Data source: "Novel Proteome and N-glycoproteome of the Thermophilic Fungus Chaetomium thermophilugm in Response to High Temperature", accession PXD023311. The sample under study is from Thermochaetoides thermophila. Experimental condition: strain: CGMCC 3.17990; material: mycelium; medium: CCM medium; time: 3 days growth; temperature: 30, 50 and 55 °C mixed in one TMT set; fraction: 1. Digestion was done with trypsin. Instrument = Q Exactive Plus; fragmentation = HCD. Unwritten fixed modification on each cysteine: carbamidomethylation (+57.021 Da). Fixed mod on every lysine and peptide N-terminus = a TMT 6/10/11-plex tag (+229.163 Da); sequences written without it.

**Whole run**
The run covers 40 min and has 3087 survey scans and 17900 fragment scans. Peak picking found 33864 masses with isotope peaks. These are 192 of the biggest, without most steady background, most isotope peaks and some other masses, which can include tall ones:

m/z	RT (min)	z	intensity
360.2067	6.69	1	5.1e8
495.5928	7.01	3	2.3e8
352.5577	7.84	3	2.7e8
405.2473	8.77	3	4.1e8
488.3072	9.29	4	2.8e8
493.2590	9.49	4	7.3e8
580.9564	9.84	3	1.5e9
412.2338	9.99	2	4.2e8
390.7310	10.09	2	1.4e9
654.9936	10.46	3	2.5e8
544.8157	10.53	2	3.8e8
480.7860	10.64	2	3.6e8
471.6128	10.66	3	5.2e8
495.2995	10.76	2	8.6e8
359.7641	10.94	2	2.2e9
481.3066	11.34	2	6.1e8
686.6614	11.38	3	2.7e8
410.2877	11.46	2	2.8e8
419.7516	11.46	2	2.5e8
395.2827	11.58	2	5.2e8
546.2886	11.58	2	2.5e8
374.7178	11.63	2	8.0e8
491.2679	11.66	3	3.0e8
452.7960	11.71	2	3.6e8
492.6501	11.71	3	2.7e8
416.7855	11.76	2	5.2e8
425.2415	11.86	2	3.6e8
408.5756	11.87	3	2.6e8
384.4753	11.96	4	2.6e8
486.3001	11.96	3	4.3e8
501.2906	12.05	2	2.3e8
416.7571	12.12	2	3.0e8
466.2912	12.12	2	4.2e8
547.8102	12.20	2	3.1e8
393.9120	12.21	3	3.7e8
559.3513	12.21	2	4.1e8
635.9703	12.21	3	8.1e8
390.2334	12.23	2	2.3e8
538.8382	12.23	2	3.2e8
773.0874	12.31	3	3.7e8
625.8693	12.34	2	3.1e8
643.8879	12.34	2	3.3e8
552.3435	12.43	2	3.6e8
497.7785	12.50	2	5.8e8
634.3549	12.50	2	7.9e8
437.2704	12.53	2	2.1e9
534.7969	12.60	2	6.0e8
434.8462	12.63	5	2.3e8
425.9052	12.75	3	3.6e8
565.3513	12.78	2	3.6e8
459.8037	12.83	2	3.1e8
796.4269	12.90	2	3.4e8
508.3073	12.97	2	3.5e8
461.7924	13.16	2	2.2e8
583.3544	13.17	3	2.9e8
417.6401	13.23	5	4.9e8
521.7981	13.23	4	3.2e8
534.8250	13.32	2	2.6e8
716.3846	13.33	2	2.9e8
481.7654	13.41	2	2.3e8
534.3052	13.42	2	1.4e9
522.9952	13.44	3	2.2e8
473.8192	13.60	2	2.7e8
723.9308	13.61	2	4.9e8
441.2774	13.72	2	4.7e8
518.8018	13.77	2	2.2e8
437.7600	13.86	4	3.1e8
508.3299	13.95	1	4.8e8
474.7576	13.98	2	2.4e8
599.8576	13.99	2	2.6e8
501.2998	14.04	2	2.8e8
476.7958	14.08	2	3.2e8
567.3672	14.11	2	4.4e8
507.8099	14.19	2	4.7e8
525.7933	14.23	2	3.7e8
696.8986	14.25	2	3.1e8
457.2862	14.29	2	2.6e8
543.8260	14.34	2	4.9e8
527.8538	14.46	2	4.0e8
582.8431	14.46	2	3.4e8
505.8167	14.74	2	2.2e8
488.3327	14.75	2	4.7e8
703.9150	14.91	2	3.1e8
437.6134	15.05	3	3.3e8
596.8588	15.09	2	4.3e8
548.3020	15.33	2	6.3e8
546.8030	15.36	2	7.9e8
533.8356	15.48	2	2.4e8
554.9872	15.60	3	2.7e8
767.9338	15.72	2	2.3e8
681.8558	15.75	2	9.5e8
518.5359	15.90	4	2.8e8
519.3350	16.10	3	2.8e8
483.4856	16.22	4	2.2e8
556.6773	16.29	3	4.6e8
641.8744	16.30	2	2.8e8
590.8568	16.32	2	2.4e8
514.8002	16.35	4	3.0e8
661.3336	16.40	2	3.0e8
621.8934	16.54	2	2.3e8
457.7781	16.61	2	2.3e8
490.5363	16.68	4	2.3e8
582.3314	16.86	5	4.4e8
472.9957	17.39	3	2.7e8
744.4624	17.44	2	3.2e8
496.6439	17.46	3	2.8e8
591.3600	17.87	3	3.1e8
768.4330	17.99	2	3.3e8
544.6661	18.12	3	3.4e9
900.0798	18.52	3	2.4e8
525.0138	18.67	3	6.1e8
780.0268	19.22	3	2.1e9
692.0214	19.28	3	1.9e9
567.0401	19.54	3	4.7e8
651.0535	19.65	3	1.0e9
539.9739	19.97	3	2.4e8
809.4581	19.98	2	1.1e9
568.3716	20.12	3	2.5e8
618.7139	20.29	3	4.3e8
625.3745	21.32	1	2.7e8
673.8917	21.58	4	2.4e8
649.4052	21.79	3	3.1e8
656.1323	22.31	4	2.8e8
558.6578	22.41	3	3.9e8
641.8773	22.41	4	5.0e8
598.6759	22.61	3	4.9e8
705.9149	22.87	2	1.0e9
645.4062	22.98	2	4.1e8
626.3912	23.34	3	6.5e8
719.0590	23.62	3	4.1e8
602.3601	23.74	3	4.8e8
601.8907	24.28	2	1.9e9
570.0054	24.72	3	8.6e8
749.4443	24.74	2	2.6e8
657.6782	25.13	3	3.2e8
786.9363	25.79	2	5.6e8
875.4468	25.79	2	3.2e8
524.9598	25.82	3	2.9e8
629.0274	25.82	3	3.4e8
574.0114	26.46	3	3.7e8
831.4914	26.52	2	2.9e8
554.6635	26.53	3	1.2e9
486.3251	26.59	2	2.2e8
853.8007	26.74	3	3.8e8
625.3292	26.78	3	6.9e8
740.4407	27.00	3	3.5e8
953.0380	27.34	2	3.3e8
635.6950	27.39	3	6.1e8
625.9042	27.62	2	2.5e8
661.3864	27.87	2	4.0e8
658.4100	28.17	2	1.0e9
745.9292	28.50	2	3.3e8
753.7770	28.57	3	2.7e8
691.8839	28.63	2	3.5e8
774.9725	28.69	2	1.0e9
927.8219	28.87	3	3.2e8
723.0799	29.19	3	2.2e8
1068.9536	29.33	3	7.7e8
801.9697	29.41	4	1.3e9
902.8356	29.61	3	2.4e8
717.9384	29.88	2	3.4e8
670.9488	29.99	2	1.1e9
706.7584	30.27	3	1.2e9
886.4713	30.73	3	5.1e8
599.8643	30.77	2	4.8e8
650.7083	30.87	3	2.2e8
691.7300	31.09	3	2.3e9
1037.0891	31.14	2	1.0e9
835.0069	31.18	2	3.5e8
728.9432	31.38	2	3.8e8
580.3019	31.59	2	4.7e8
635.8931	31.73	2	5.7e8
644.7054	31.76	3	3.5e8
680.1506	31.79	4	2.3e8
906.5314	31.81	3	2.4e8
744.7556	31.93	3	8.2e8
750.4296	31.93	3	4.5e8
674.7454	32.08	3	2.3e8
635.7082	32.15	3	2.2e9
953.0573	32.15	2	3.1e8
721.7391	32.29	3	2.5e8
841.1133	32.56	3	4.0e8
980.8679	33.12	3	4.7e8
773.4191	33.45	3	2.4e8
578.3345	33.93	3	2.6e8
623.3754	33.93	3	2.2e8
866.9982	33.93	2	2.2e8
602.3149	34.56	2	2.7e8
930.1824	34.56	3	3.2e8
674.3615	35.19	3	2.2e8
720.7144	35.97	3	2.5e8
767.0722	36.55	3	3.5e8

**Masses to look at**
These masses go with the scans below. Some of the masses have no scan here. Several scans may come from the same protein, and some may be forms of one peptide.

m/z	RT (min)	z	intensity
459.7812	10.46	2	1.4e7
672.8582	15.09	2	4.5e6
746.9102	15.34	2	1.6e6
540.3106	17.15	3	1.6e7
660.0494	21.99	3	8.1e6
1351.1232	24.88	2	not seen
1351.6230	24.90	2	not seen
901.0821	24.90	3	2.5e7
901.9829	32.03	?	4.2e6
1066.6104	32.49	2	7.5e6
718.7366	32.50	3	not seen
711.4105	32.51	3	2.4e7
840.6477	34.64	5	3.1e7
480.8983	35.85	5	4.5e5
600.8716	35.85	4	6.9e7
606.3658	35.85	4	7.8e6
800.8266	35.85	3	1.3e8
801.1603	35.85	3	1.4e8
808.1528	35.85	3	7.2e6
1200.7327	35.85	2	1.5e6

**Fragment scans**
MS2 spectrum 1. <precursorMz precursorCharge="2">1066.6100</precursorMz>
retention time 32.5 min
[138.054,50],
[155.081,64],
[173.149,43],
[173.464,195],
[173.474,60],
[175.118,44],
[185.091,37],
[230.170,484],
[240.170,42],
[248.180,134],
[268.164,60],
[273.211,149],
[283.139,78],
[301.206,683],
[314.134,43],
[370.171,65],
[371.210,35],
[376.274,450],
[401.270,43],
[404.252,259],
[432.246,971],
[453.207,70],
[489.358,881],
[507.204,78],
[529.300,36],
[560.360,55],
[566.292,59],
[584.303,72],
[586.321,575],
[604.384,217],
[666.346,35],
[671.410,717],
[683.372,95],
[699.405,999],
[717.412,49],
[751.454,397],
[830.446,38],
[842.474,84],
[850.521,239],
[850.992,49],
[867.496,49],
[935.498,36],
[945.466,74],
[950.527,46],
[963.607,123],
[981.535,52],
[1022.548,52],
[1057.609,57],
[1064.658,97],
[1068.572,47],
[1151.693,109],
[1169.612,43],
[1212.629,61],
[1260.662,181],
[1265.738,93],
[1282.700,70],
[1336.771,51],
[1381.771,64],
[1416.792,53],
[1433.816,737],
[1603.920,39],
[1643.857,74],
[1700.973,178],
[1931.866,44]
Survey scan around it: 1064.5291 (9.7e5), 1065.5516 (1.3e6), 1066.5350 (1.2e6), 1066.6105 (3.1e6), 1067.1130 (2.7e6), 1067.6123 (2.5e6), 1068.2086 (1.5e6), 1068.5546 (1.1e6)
Putative peptide: AMPGIPANSTLVFDIK (very strong, 99%)
Source protein: FK506-binding protein 4 (FPR4, G0SC91, Chaetomium thermophilum)
Ion assignments:
155.081 int. PG
230.170 tag ion
268.164 int. PGI
273.211 a1
283.139 int. PAN
301.206 b1
370.171 int. PANS
376.274 y1
404.252 a2
432.246 b2
489.358 y2
529.300 b3
584.303 int. PANSTL
586.321 b4
604.384 y3
671.410 a5
699.405 b5
717.412 y11 2+
751.454 y4
842.474 y14-NH3 2+
850.521 y5
850.992 y14 2+
867.496 b7
963.607 y6
981.535 b8
1057.609 precursor-H2O 2+
1064.658 y7
1068.572 b9
1151.693 y8
1169.612 b10
1265.738 y9
1282.700 b11
1336.771 y10
1381.771 b12
1416.792 y11-NH3
1433.816 y11
1603.920 y13
1643.857 b14
1700.973 y14

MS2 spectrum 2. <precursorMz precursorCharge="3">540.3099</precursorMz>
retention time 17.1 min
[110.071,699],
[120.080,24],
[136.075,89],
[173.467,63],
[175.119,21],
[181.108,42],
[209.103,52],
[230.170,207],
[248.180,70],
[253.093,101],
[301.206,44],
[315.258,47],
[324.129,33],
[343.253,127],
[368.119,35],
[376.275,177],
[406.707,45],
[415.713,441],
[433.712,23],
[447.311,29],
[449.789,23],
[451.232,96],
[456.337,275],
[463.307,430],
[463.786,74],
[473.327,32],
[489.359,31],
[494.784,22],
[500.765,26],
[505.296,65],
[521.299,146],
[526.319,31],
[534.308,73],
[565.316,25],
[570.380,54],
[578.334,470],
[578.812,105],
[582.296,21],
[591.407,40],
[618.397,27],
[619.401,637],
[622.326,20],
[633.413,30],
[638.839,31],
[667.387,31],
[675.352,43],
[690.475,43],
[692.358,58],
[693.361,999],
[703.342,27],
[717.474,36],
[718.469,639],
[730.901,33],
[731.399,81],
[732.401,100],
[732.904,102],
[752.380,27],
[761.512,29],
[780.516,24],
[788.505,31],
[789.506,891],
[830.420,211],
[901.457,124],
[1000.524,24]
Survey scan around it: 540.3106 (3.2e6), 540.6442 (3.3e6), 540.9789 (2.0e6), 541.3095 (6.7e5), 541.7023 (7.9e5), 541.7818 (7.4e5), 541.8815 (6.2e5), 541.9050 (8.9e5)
Putative peptide: IIYVAHDDSK (very strong, 99%)
Source protein: Proteasome subunit alpha type (CTHT_0059300, G0SD84, Chaetomium thermophilum)
Ion assignments:
110.071 imm(H)
136.075 imm(Y)
181.108 int. AH-CO
209.103 int. AH
230.170 tag ion
253.093 int. HD
315.258 a1
324.129 int. AHD
343.253 b1
368.119 int. HDD
376.275 y1
406.707 y5-H2O 2+
415.713 y5 2+
451.232 y6 2+
456.337 b2
463.307 y2
463.786 b6 2+
500.765 y7 2+
521.299 b7 2+
534.308 precursor-H2O 3+
578.334 y3
578.812 b8 2+
582.296 y8 2+
591.407 a3
619.401 b3
622.326 b9 2+
638.839 y9 2+
675.352 y4-H2O
690.475 a4
693.361 y4
718.469 b4
761.512 a5
789.506 b5
830.420 y5
901.457 y6
1000.524 y7

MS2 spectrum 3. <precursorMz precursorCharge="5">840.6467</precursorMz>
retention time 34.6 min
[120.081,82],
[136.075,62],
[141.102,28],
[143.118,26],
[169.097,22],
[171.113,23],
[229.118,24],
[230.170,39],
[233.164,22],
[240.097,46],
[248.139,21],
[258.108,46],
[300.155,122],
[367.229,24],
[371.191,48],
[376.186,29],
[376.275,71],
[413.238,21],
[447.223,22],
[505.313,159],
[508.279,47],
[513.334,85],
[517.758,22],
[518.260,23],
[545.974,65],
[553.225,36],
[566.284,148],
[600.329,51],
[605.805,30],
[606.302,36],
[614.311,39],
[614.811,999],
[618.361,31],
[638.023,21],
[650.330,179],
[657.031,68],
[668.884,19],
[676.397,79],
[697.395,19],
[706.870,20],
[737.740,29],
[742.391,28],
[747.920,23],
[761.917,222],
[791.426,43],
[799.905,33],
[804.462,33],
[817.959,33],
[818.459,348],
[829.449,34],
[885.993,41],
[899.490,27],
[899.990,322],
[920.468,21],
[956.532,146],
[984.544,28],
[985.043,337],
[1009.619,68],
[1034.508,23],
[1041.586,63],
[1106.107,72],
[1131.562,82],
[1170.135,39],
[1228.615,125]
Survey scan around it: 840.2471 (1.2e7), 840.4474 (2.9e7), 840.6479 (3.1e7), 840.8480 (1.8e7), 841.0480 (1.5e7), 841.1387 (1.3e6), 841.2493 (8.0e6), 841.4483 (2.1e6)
Putative peptide: HAVKDPETGELYLGIEQFIDAIAPPNEDYHK selected as M+2 (very strong, 99%)
Source protein: Mitochondrial aspartate-glutamate transporter AGC1 (CTHT_0052990, G0SDU1, Chaetomium thermophilum)
Ion assignments:
120.081 imm(F)
136.075 imm(Y)
141.102 int. AP-CO
143.118 int. AV-CO
169.097 int. AP
171.113 int. AV
229.118 int. ID
230.170 tag ion
240.097 int. EQ-H2O
258.108 int. EQ
300.155 int. GEL
367.229 b1
371.191 int. IEQ
376.186 int. FID
376.275 y1
413.238 int. LGIE
447.223 int. FIDA
505.313 b5 2+
508.279 b10 3+
513.334 y2
517.758 y6 2+
518.260 int. IEQF
545.974 b11 3+
553.225 int. PPNED
566.284 y7 2+
600.329 b12 3+
605.805 y8-H2O 2+
606.302 y8-NH3 2+
614.811 y8 2+
618.361 b7 2+
638.023 b13 3+
650.330 y9 2+
657.031 b14 3+
668.884 b8 2+
676.397 y3
697.395 b9 2+
706.870 y10 2+
737.740 b16 3+
742.391 y11 2+
761.917 b10 2+
791.426 y4
799.905 y12 2+
818.459 b11 2+
829.449 b18 3+
899.990 b12 2+
920.468 y5
956.532 b13 2+
985.043 b14 2+
1009.619 b5
1034.508 y6
1041.586 b15 2+
1106.107 b16 2+
1131.562 y7
1170.135 b17 2+
1228.615 y8

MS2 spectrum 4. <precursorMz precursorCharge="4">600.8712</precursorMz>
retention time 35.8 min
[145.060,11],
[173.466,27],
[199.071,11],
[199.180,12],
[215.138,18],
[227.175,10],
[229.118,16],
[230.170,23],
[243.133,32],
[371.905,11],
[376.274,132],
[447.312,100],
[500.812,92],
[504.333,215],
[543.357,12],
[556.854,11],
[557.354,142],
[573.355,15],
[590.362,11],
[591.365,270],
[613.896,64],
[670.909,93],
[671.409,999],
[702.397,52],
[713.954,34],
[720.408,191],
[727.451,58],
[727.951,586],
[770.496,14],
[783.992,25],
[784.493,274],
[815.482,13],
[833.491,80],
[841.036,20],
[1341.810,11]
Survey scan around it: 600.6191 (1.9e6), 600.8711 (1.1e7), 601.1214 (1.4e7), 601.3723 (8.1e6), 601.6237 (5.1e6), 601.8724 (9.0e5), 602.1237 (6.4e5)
Putative peptide: GKLNELIDIIIESGAK (very strong, 99%)
Source protein: 2-nitropropane dioxygenase-like protein (CTHT_0038630, G0S8M6, Chaetomium thermophilum)
Ion assignments:
145.060 int. SG
199.180 int. LI-CO
215.138 int. EL-CO
227.175 int. LI
229.118 int. ID
230.170 tag ion
243.133 int. EL
376.274 y1
447.312 y2
500.812 b5 2+
504.333 y3
557.354 b6 2+
573.355 y4-H2O
591.365 y4
613.896 b7 2+
671.409 b8 2+
702.397 y5-H2O
720.408 y5
727.951 b9 2+
784.493 b10 2+
815.482 y6-H2O
833.491 y6
841.036 b11 2+
1341.810 b8

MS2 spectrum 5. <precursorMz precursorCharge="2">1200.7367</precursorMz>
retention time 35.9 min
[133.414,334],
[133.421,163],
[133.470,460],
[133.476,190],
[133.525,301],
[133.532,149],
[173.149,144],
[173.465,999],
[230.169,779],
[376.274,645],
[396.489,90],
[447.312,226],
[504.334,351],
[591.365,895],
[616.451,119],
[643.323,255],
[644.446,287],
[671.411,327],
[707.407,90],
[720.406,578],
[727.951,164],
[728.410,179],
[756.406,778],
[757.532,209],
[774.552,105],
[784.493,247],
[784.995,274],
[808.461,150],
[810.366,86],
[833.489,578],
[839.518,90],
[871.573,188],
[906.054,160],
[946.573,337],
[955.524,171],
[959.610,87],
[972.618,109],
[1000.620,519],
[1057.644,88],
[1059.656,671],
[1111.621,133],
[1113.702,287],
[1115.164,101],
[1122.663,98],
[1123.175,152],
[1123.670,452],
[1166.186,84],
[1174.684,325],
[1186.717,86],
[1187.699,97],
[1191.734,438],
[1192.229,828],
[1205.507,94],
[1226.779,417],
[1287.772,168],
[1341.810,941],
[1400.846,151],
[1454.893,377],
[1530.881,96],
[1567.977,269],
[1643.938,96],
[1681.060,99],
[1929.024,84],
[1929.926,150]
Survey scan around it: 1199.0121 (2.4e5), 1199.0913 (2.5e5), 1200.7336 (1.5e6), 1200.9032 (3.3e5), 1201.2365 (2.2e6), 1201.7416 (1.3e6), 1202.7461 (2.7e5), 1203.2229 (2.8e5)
The same neutral mass as scan 4, at another charge and at about the same time. Recurring here: scan 4's b9 2+, b10 2+, y1, y2, y3, y4, y5 and y6.
Putative peptide: GKLNELIDIIIESGAK (very strong, 99%)
Source protein: 2-nitropropane dioxygenase-like protein (CTHT_0038630, G0S8M6, Chaetomium thermophilum)
Ion assignments:
230.169 tag ion
376.274 y1
447.312 y2
504.334 y3
591.365 y4
616.451 a2
644.446 b2
671.411 b8 2+
720.406 y5
727.951 b9 2+
757.532 b3
784.493 b10 2+
784.995 b10 2+ isotope
833.489 y6
871.573 b4
946.573 y7
972.618 a5
1000.620 b5
1057.644 y15 2+
1059.656 y8
1113.702 b6
1174.684 y9
1191.734 precursor-H2O 2+
1192.229 precursor-NH3 2+
1226.779 b7
1287.772 y10
1341.810 b8
1400.846 y11
1454.893 b9
1567.977 b10
1643.938 y13
1681.060 b11

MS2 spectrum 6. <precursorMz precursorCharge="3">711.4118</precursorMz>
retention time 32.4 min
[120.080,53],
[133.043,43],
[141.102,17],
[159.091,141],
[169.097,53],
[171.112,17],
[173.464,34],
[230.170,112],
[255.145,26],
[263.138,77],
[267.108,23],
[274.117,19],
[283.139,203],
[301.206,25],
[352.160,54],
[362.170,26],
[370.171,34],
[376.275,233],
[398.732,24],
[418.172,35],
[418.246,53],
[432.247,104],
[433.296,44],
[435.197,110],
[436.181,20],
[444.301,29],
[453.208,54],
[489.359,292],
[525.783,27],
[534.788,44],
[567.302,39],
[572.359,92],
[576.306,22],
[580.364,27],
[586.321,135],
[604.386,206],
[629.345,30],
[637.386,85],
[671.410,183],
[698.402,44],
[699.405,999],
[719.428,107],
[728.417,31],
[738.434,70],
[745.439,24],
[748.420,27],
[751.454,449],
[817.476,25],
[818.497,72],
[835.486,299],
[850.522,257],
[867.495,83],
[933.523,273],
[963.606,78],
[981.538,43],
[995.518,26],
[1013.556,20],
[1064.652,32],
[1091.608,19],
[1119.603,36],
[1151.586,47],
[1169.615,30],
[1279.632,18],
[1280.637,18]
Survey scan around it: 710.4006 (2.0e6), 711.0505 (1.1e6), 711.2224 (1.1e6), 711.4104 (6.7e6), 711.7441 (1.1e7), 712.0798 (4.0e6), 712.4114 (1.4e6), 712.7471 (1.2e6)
The same neutral mass as scan 1, in a different charge state and at about the same time. Recurring here: scan 1's b10, y1, y2, y3, y4, y5, y6 and y7.
Putative peptide: AMPGIPANSTLVFDIK (very strong, 99%)
Source protein: FK506-binding protein 4 (FPR4, G0SC91, Chaetomium thermophilum)
Ion assignments:
120.080 imm(F)
141.102 int. PA-CO
169.097 int. PA
171.112 int. GI
230.170 tag ion
283.139 int. PAN
301.206 b1
362.170 int. VFD
370.171 int. PANS
376.275 y1
432.247 b2
489.359 y2
586.321 b4
604.386 y3
671.410 a5
699.405 b5
751.454 y4
850.522 y5
867.495 b7
963.606 y6
981.538 b8
1064.652 y7
1169.615 b10

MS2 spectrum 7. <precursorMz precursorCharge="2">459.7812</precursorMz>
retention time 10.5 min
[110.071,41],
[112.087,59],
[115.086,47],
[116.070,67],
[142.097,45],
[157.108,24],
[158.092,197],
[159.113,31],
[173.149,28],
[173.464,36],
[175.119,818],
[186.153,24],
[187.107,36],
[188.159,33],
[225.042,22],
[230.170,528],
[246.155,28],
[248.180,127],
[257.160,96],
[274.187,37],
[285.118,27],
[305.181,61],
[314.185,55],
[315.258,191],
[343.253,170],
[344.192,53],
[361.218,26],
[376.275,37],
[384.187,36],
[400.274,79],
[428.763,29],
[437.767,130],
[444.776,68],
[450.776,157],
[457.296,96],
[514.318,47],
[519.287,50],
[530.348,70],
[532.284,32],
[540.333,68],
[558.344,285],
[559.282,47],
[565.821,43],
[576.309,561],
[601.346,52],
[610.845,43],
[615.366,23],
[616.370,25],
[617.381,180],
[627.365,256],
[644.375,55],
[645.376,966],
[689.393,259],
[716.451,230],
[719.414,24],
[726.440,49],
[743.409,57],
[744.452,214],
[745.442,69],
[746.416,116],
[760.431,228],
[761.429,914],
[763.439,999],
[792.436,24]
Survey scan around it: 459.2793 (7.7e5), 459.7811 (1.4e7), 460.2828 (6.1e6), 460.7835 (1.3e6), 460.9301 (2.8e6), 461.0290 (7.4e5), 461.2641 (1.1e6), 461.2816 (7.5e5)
Putative peptide: IGGTSVR (very strong, 99%)
Source protein: ATP-dependent RNA helicase eIF4A (CTHT_0067210, G0SGQ7, Chaetomium thermophilum)
Ion assignments:
112.087 imm(R-NH3)
157.108 y1-H2O
158.092 y1-NH3
159.113 int. SV-CO
175.119 y1
187.107 int. SV
230.170 tag ion
257.160 y2-NH3
274.187 y2
315.258 a1
343.253 b1
344.192 y3-NH3
361.218 y3
400.274 b2
450.776 precursor-H2O 2+
457.296 b3
519.287 y5
530.348 a4
540.333 b4-H2O
558.344 b4
559.282 y6-NH3
576.309 y6
617.381 a5
627.365 b5-H2O
645.376 b5
726.440 b6-H2O

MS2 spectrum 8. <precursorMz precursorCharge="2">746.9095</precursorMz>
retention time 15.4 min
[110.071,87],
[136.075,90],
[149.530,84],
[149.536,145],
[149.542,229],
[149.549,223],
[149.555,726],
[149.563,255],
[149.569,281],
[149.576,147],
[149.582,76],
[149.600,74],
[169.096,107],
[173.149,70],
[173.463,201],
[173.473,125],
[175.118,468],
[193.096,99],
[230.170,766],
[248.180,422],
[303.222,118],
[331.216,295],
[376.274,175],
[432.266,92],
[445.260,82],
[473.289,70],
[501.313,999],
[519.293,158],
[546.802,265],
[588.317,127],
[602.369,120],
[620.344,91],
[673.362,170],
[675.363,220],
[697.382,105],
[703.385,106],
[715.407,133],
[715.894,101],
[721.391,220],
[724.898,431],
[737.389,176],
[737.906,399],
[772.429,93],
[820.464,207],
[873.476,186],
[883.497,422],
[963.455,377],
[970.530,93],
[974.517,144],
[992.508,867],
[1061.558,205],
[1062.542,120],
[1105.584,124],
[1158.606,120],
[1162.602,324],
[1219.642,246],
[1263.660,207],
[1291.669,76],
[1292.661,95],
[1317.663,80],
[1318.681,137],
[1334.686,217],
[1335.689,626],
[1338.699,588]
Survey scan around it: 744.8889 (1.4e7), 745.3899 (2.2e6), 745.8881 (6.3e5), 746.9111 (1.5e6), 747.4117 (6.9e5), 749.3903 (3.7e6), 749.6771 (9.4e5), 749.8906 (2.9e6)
Putative peptide: TTSTTVGDLNVR (very strong, 99%)
Source protein: non-specific serine/threonine protein kinase (CTHT_0031400, G0S4L2, Chaetomium thermophilum)
Ion assignments:
175.118 y1
230.170 tag ion
303.222 a1
331.216 b1
432.266 b2
501.313 y4
519.293 b3
620.344 b4
673.362 y6
703.385 b5-H2O
721.391 b5
737.906 precursor-H2O 2+
772.429 y7
820.464 b6
873.476 y8
974.517 y9
992.508 b8
1061.558 y10
1105.584 b9
1162.602 y11
1219.642 b10

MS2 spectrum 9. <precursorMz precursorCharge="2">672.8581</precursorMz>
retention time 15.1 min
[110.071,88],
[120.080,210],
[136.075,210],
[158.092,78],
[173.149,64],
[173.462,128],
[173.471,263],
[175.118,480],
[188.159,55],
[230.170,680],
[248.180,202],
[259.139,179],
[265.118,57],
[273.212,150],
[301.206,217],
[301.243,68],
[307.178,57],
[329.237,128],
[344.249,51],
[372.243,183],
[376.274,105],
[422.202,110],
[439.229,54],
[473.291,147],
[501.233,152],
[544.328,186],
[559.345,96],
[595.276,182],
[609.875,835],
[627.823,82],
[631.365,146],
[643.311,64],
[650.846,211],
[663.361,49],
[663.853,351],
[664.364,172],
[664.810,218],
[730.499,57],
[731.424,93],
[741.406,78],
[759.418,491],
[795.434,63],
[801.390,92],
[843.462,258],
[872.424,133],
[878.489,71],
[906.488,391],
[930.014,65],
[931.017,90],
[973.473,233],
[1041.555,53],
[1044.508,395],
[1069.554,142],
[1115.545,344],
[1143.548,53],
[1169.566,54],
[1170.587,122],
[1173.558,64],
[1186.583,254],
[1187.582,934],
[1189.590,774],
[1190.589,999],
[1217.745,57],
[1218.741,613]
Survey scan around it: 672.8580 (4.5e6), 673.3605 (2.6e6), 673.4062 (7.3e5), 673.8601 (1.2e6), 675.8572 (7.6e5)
Putative peptide: AATASQFYTR (very strong, 99%)
Source protein: non-specific serine/threonine protein kinase (CTHT_0031400, G0S4L2, Chaetomium thermophilum)
Ion assignments:
120.080 imm(F)
136.075 imm(Y)
158.092 y1-NH3
175.118 y1
230.170 tag ion
259.139 y2-NH3
273.212 a1
301.206 b1
344.249 a2
372.243 b2
422.202 y3-NH3
439.229 y3
473.291 b3
544.328 b4
631.365 b5
663.853 precursor-H2O 2+
731.424 a6
741.406 b6-H2O
759.418 b6
801.390 y6
872.424 y7
878.489 a7
906.488 b7
973.473 y8
1041.555 a8
1044.508 y9
1069.554 b8
1170.587 b9

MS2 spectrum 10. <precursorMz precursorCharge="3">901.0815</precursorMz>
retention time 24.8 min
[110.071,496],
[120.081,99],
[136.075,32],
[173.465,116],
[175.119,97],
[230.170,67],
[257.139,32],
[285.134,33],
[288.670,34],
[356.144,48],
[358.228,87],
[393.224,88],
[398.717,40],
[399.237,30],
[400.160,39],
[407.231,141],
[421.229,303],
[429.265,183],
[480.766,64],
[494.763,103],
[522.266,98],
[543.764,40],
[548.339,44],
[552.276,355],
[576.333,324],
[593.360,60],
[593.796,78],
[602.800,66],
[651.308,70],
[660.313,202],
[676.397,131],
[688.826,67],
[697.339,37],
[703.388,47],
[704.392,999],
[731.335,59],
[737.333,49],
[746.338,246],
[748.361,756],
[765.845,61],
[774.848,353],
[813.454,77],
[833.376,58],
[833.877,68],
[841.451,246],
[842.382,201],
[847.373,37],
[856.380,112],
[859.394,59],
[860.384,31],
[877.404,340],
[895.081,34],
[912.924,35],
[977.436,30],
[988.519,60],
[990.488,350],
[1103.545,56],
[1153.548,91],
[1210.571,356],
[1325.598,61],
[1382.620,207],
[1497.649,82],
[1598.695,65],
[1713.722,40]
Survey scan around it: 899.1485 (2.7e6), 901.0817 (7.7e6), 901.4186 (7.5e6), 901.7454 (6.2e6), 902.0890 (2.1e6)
Putative peptide: QAFQHFDTDGDGYIEPEEFAR (very strong, 99%)
Source protein: Mitochondrial aspartate-glutamate transporter AGC1 (CTHT_0052990, G0SDU1, Chaetomium thermophilum)
Ion assignments:
110.071 imm(H)
120.081 imm(F)
136.075 imm(Y)
175.119 y1
230.170 tag ion
257.139 int. HF-CO
285.134 int. HF
356.144 int. EPE
358.228 b1
393.224 y3
400.160 int. HFD
421.229 b5 2+
429.265 b2
494.763 b6 2+
522.266 y4
543.764 b7-NH3 2+
548.339 a3
552.276 b7 2+
576.333 b3
593.796 b8-H2O 2+
602.800 b8 2+
651.308 y5
660.313 b9 2+
676.397 a4
688.826 b10 2+
704.392 b4
731.335 y6-NH3
737.333 b11-H2O 2+
746.338 b11 2+
748.361 y6
765.845 b12-H2O 2+
774.848 b12 2+
813.454 a5
841.451 b5
847.373 b13-H2O 2+
856.380 b13 2+
859.394 y7-H2O
860.384 y7-NH3
877.404 y7
895.081 precursor-H2O 3+
912.924 b14 2+
977.436 b15 2+
988.519 b6
990.488 y8
1103.545 b7
1153.548 y9
1210.571 y10
1325.598 y11
1382.620 y12
1497.649 y13
1598.695 y14
1713.722 y15

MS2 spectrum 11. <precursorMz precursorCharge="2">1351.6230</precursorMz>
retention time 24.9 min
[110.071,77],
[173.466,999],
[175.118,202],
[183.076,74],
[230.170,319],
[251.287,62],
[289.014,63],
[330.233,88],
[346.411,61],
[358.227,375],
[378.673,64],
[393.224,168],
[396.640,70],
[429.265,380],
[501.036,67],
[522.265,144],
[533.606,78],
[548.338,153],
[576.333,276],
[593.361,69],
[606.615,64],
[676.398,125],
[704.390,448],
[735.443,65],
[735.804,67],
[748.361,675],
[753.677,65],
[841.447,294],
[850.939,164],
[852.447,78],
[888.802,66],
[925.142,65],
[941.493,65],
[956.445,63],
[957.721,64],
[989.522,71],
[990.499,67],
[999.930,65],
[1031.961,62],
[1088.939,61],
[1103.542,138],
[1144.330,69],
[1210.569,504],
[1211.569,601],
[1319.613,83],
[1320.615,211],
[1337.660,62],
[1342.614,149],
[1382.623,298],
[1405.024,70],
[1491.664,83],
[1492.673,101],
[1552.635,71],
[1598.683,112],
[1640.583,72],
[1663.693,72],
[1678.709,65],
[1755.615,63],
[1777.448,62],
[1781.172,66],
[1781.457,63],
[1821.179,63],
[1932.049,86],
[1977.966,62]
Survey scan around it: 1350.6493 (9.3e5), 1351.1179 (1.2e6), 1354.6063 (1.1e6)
Putative peptide: QAFQHFDTDGDGYIEPEEFAR selected as M+1 (very strong, 99%)
Source protein: Mitochondrial aspartate-glutamate transporter AGC1 (CTHT_0052990, G0SDU1, Chaetomium thermophilum)
Ion assignments:
110.071 imm(H)
175.118 y1
230.170 tag ion
330.233 a1
358.227 b1
393.224 y3
429.265 b2
522.265 y4
548.338 a3
576.333 b3
676.398 a4
704.390 b4
748.361 y6
841.447 b5
1103.542 b7
1210.569 y10
1211.569 y10 isotope
1319.613 b9
1320.615 b9 isotope
1342.614 precursor-NH3 2+
1382.623 y12
1491.664 b11
1492.673 b11 isotope
1598.683 y14

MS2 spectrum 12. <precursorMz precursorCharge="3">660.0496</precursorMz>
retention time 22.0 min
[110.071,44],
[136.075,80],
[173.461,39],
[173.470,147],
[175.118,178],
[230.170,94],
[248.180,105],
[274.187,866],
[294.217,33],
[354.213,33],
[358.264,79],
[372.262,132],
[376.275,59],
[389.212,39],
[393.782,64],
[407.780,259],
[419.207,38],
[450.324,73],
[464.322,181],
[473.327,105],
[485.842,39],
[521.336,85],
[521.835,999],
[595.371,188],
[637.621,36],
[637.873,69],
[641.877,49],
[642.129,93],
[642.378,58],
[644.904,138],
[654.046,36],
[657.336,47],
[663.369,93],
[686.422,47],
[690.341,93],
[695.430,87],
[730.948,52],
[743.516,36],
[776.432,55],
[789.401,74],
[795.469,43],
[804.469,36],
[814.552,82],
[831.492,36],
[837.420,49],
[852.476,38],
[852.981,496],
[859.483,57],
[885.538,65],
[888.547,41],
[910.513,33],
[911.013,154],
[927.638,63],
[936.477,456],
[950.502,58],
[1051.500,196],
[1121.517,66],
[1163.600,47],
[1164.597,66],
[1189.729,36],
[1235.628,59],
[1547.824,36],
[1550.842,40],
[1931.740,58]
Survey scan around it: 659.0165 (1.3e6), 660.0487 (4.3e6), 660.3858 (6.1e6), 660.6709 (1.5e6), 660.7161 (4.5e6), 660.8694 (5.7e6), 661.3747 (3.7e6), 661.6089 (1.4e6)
Putative peptide: KGVAIN(deam)FVTAEDVR (very strong, 99%)
Source protein: ATP-dependent RNA helicase eIF4A (CTHT_0067210, G0SGQ7, Chaetomium thermophilum)
Ion assignments:
175.118 y1
230.170 tag ion
274.187 y2
294.217 b1 2+
372.262 b3 2+
389.212 y3
407.780 b4 2+
464.322 b5 2+
521.835 b6 2+
595.371 b7 2+
644.904 b8 2+
654.046 precursor-H2O 3+
686.422 b9-H2O 2+
690.341 y6
695.430 b9 2+
730.948 b10 2+
743.516 b3
789.401 y7
795.469 b11 2+
814.552 b4
852.981 b12 2+
927.638 b5
936.477 y8
1051.500 y9
1164.597 y10
1189.729 b7
1235.628 y11

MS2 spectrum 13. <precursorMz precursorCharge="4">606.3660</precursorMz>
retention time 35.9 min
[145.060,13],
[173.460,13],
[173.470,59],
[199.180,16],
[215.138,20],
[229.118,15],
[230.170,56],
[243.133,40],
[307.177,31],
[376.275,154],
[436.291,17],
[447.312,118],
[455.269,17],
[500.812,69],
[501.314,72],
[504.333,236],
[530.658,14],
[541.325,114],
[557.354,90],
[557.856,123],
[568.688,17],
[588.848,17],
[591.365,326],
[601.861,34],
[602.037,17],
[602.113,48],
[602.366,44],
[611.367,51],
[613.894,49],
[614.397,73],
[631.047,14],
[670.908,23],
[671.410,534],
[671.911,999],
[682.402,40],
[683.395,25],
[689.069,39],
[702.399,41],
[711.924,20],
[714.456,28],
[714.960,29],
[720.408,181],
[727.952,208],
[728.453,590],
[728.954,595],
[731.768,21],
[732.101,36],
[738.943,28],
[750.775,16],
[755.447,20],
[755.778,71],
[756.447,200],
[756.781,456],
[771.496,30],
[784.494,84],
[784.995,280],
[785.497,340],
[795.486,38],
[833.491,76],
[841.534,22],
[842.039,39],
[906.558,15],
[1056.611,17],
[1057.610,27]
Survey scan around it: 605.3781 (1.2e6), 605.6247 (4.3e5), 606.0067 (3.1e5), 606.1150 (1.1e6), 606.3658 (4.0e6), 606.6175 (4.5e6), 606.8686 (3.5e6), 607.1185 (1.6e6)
Relative to scan 5, the neutral mass is about 21.98 Da heavier. Recurring here: scan 5's y1, y2, y3, y4, y5 and y6. Shifted by that mass, divided by the ion's charge: that scan's b8 2+ to 682.402, b9 2+ to 738.943, b10 2+ to 795.486.
Putative peptide: GKLNELIDIIIESGAK plus a sodium ion in place of a proton (+21.982 Da), site not determined (strong, 90%)
Source protein: 2-nitropropane dioxygenase-like protein (CTHT_0038630, G0S8M6, Chaetomium thermophilum)
Ion assignments:
230.170 tag ion
376.275 y1
436.291 b4 2+
447.312 y2
500.812 b5 2+
501.314 b5 2+ isotope
504.333 y3
557.354 b6 2+
557.856 b6 2+ isotope
591.365 y4
601.861 precursor-H2O 4+
602.113 precursor-NH3 4+
602.366 precursor-NH3 4+ isotope
613.894 b7 2+
614.397 b7 2+ isotope
682.402 b8 2+
702.399 y5-H2O
711.924 y11 2+
720.408 y5
738.943 b9 2+
795.486 b10 2+
833.491 y6

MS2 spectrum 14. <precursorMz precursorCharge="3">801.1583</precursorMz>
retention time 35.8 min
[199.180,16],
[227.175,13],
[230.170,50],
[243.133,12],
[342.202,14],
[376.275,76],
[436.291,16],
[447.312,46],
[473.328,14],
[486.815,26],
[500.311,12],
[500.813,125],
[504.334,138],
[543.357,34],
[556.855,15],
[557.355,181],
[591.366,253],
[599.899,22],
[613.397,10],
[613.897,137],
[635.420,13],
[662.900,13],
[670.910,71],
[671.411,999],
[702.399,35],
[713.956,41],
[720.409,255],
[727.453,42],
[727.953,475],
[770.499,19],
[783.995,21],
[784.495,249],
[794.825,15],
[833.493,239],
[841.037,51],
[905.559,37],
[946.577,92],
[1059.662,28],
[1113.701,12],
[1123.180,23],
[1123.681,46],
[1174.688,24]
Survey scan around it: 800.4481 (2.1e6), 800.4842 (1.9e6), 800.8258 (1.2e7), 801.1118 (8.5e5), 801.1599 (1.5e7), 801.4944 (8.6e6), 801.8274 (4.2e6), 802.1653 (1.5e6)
Putative peptide: GKLNELIDIIIESGAK selected as M+1 (very strong, 99%)
Source protein: 2-nitropropane dioxygenase-like protein (CTHT_0038630, G0S8M6, Chaetomium thermophilum)
Ion assignments:
199.180 int. LI-CO
227.175 int. LI
230.170 tag ion
243.133 int. EL
342.202 int. LID
376.275 y1
436.291 b4 2+
447.312 y2
500.813 b5 2+
504.334 y3
557.355 b6 2+
591.366 y4
613.897 b7 2+
662.900 b8-NH3 2+
671.411 b8 2+
702.399 y5-H2O
720.409 y5
727.953 b9 2+
784.495 b10 2+
794.825 precursor-H2O 3+
833.493 y6
841.037 b11 2+
905.559 b12 2+
946.577 y7
1059.662 y8
1113.701 b6
1174.688 y9

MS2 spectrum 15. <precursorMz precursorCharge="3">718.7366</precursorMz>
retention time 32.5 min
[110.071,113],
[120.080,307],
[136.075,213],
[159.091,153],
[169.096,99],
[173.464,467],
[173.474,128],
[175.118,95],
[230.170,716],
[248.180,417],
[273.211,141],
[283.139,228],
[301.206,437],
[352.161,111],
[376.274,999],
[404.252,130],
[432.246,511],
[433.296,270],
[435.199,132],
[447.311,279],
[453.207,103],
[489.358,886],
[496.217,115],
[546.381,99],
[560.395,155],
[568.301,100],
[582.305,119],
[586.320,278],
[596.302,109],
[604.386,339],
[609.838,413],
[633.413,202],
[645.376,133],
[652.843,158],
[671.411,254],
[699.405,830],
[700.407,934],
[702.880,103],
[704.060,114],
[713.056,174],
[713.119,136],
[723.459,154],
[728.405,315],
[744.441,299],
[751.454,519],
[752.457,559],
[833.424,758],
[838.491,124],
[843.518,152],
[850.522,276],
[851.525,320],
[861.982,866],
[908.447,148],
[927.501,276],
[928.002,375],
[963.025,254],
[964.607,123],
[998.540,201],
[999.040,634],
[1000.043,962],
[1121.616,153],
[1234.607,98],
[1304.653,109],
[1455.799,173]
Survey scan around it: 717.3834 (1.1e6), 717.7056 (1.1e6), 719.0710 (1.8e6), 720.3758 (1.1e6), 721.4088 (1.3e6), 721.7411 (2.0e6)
Putative peptide: no reliable match

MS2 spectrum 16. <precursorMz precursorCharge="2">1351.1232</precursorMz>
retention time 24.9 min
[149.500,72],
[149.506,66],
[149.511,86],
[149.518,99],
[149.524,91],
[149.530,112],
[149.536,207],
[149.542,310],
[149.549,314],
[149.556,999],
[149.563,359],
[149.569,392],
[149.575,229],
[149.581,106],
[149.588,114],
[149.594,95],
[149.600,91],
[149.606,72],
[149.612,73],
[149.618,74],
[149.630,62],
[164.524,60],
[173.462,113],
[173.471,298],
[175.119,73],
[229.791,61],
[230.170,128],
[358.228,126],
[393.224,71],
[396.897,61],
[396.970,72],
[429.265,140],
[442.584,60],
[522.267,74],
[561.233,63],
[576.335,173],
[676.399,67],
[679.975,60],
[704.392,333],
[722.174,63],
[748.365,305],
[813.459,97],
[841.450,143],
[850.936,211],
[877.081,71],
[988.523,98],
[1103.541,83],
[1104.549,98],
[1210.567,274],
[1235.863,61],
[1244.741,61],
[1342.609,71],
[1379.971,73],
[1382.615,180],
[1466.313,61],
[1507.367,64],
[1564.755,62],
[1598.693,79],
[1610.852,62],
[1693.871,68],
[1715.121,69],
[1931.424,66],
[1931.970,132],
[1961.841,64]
Same neutral mass as scan 10, at another charge and at about the same time. The peaks in common include that scan's b7, y1, y3, y4, y6, y10, y12 and y14.
Putative peptide: QAFQHFDTDGDGYIEPEEFAR (very strong, 99%)
Source protein: Mitochondrial aspartate-glutamate transporter AGC1 (CTHT_0052990, G0SDU1, Chaetomium thermophilum)
Ion assignments:
175.119 y1
230.170 tag ion
358.228 b1
393.224 y3
429.265 b2
522.267 y4
576.335 b3
676.399 a4
704.392 b4
748.365 y6
813.459 a5
841.450 b5
988.523 b6
1103.541 b7
1104.549 b7 isotope
1210.567 y10
1342.609 precursor-NH3 2+
1382.615 y12
1598.693 y14

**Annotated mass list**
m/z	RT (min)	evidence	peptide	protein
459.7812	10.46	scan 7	IGGTSVR	ATP-dependent RNA helicase eIF4A (G0SGQ7)
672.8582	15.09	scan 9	AATASQFYTR	non-specific serine/threonine protein kinase (G0S4L2)
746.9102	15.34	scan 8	TTSTTVGDLNVR	non-specific serine/threonine protein kinase (G0S4L2)
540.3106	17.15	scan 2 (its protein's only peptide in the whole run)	IIYVAHDDSK	Proteasome subunit alpha type (G0SD84) (rests on one peptide)
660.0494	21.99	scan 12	KGVAIN(deam)FVTAEDVR	ATP-dependent RNA helicase eIF4A (G0SGQ7)
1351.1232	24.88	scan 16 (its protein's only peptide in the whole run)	QAFQHFDTDGDGYIEPEEFAR	Mitochondrial aspartate-glutamate transporter AGC1 (G0SDU1) (rests on one peptide)
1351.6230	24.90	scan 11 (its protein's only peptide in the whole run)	QAFQHFDTDGDGYIEPEEFAR selected as M+1	Mitochondrial aspartate-glutamate transporter AGC1 (G0SDU1) (rests on one peptide)
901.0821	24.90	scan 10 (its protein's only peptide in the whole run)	QAFQHFDTDGDGYIEPEEFAR	Mitochondrial aspartate-glutamate transporter AGC1 (G0SDU1) (rests on one peptide)
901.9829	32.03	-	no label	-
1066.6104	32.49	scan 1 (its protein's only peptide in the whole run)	AMPGIPANSTLVFDIK	FPR4 (rests on one peptide)
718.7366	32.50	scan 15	no label	-
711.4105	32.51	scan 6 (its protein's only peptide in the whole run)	AMPGIPANSTLVFDIK	FPR4 (rests on one peptide)
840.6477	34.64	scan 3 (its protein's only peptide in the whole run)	HAVKDPETGELYLGIEQFIDAIAPPNEDYHK selected as M+2	Mitochondrial aspartate-glutamate transporter AGC1 (G0SDU1) (rests on one peptide)
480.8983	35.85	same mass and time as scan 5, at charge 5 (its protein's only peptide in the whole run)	GKLNELIDIIIESGAK	2-nitropropane dioxygenase-like protein (G0S8M6) (rests on one peptide)
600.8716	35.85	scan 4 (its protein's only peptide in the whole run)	GKLNELIDIIIESGAK	2-nitropropane dioxygenase-like protein (G0S8M6) (rests on one peptide)
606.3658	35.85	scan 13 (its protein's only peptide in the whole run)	GKLNELIDIIIESGAK, carrying a sodium ion in place of a proton (+21.982 Da) at an undetermined site	2-nitropropane dioxygenase-like protein (G0S8M6) (rests on one peptide)
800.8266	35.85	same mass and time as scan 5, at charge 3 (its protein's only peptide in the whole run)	GKLNELIDIIIESGAK	2-nitropropane dioxygenase-like protein (G0S8M6) (rests on one peptide)
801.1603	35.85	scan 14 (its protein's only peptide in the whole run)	GKLNELIDIIIESGAK selected as M+1	2-nitropropane dioxygenase-like protein (G0S8M6) (rests on one peptide)
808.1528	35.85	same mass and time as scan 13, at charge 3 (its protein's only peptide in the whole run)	GKLNELIDIIIESGAK with a sodium ion in place of a proton (+21.982 Da); the site is not settled	2-nitropropane dioxygenase-like protein (G0S8M6) (rests on one peptide)
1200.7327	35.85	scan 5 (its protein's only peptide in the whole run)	GKLNELIDIIIESGAK	2-nitropropane dioxygenase-like protein (G0S8M6) (rests on one peptide)

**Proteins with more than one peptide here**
- Scans 3, 10, 11 and 16: 2 peptides of Mitochondrial aspartate-glutamate transporter AGC1 (CTHT_0052990, G0SDU1, Chaetomium thermophilum). These scans cover residues 37-67 and 181-201 of its 698 residues.
- Scans 7 and 12: 2 peptides of ATP-dependent RNA helicase eIF4A (CTHT_0067210, G0SGQ7, Chaetomium thermophilum). These scans cover residues 127-133 and 360-373 of its 397 residues.
- Scans 8 and 9: 2 peptides of non-specific serine/threonine protein kinase (CTHT_0031400, G0S4L2, Chaetomium thermophilum). These scans cover residues 2-13 and 262-271 of its 760 residues.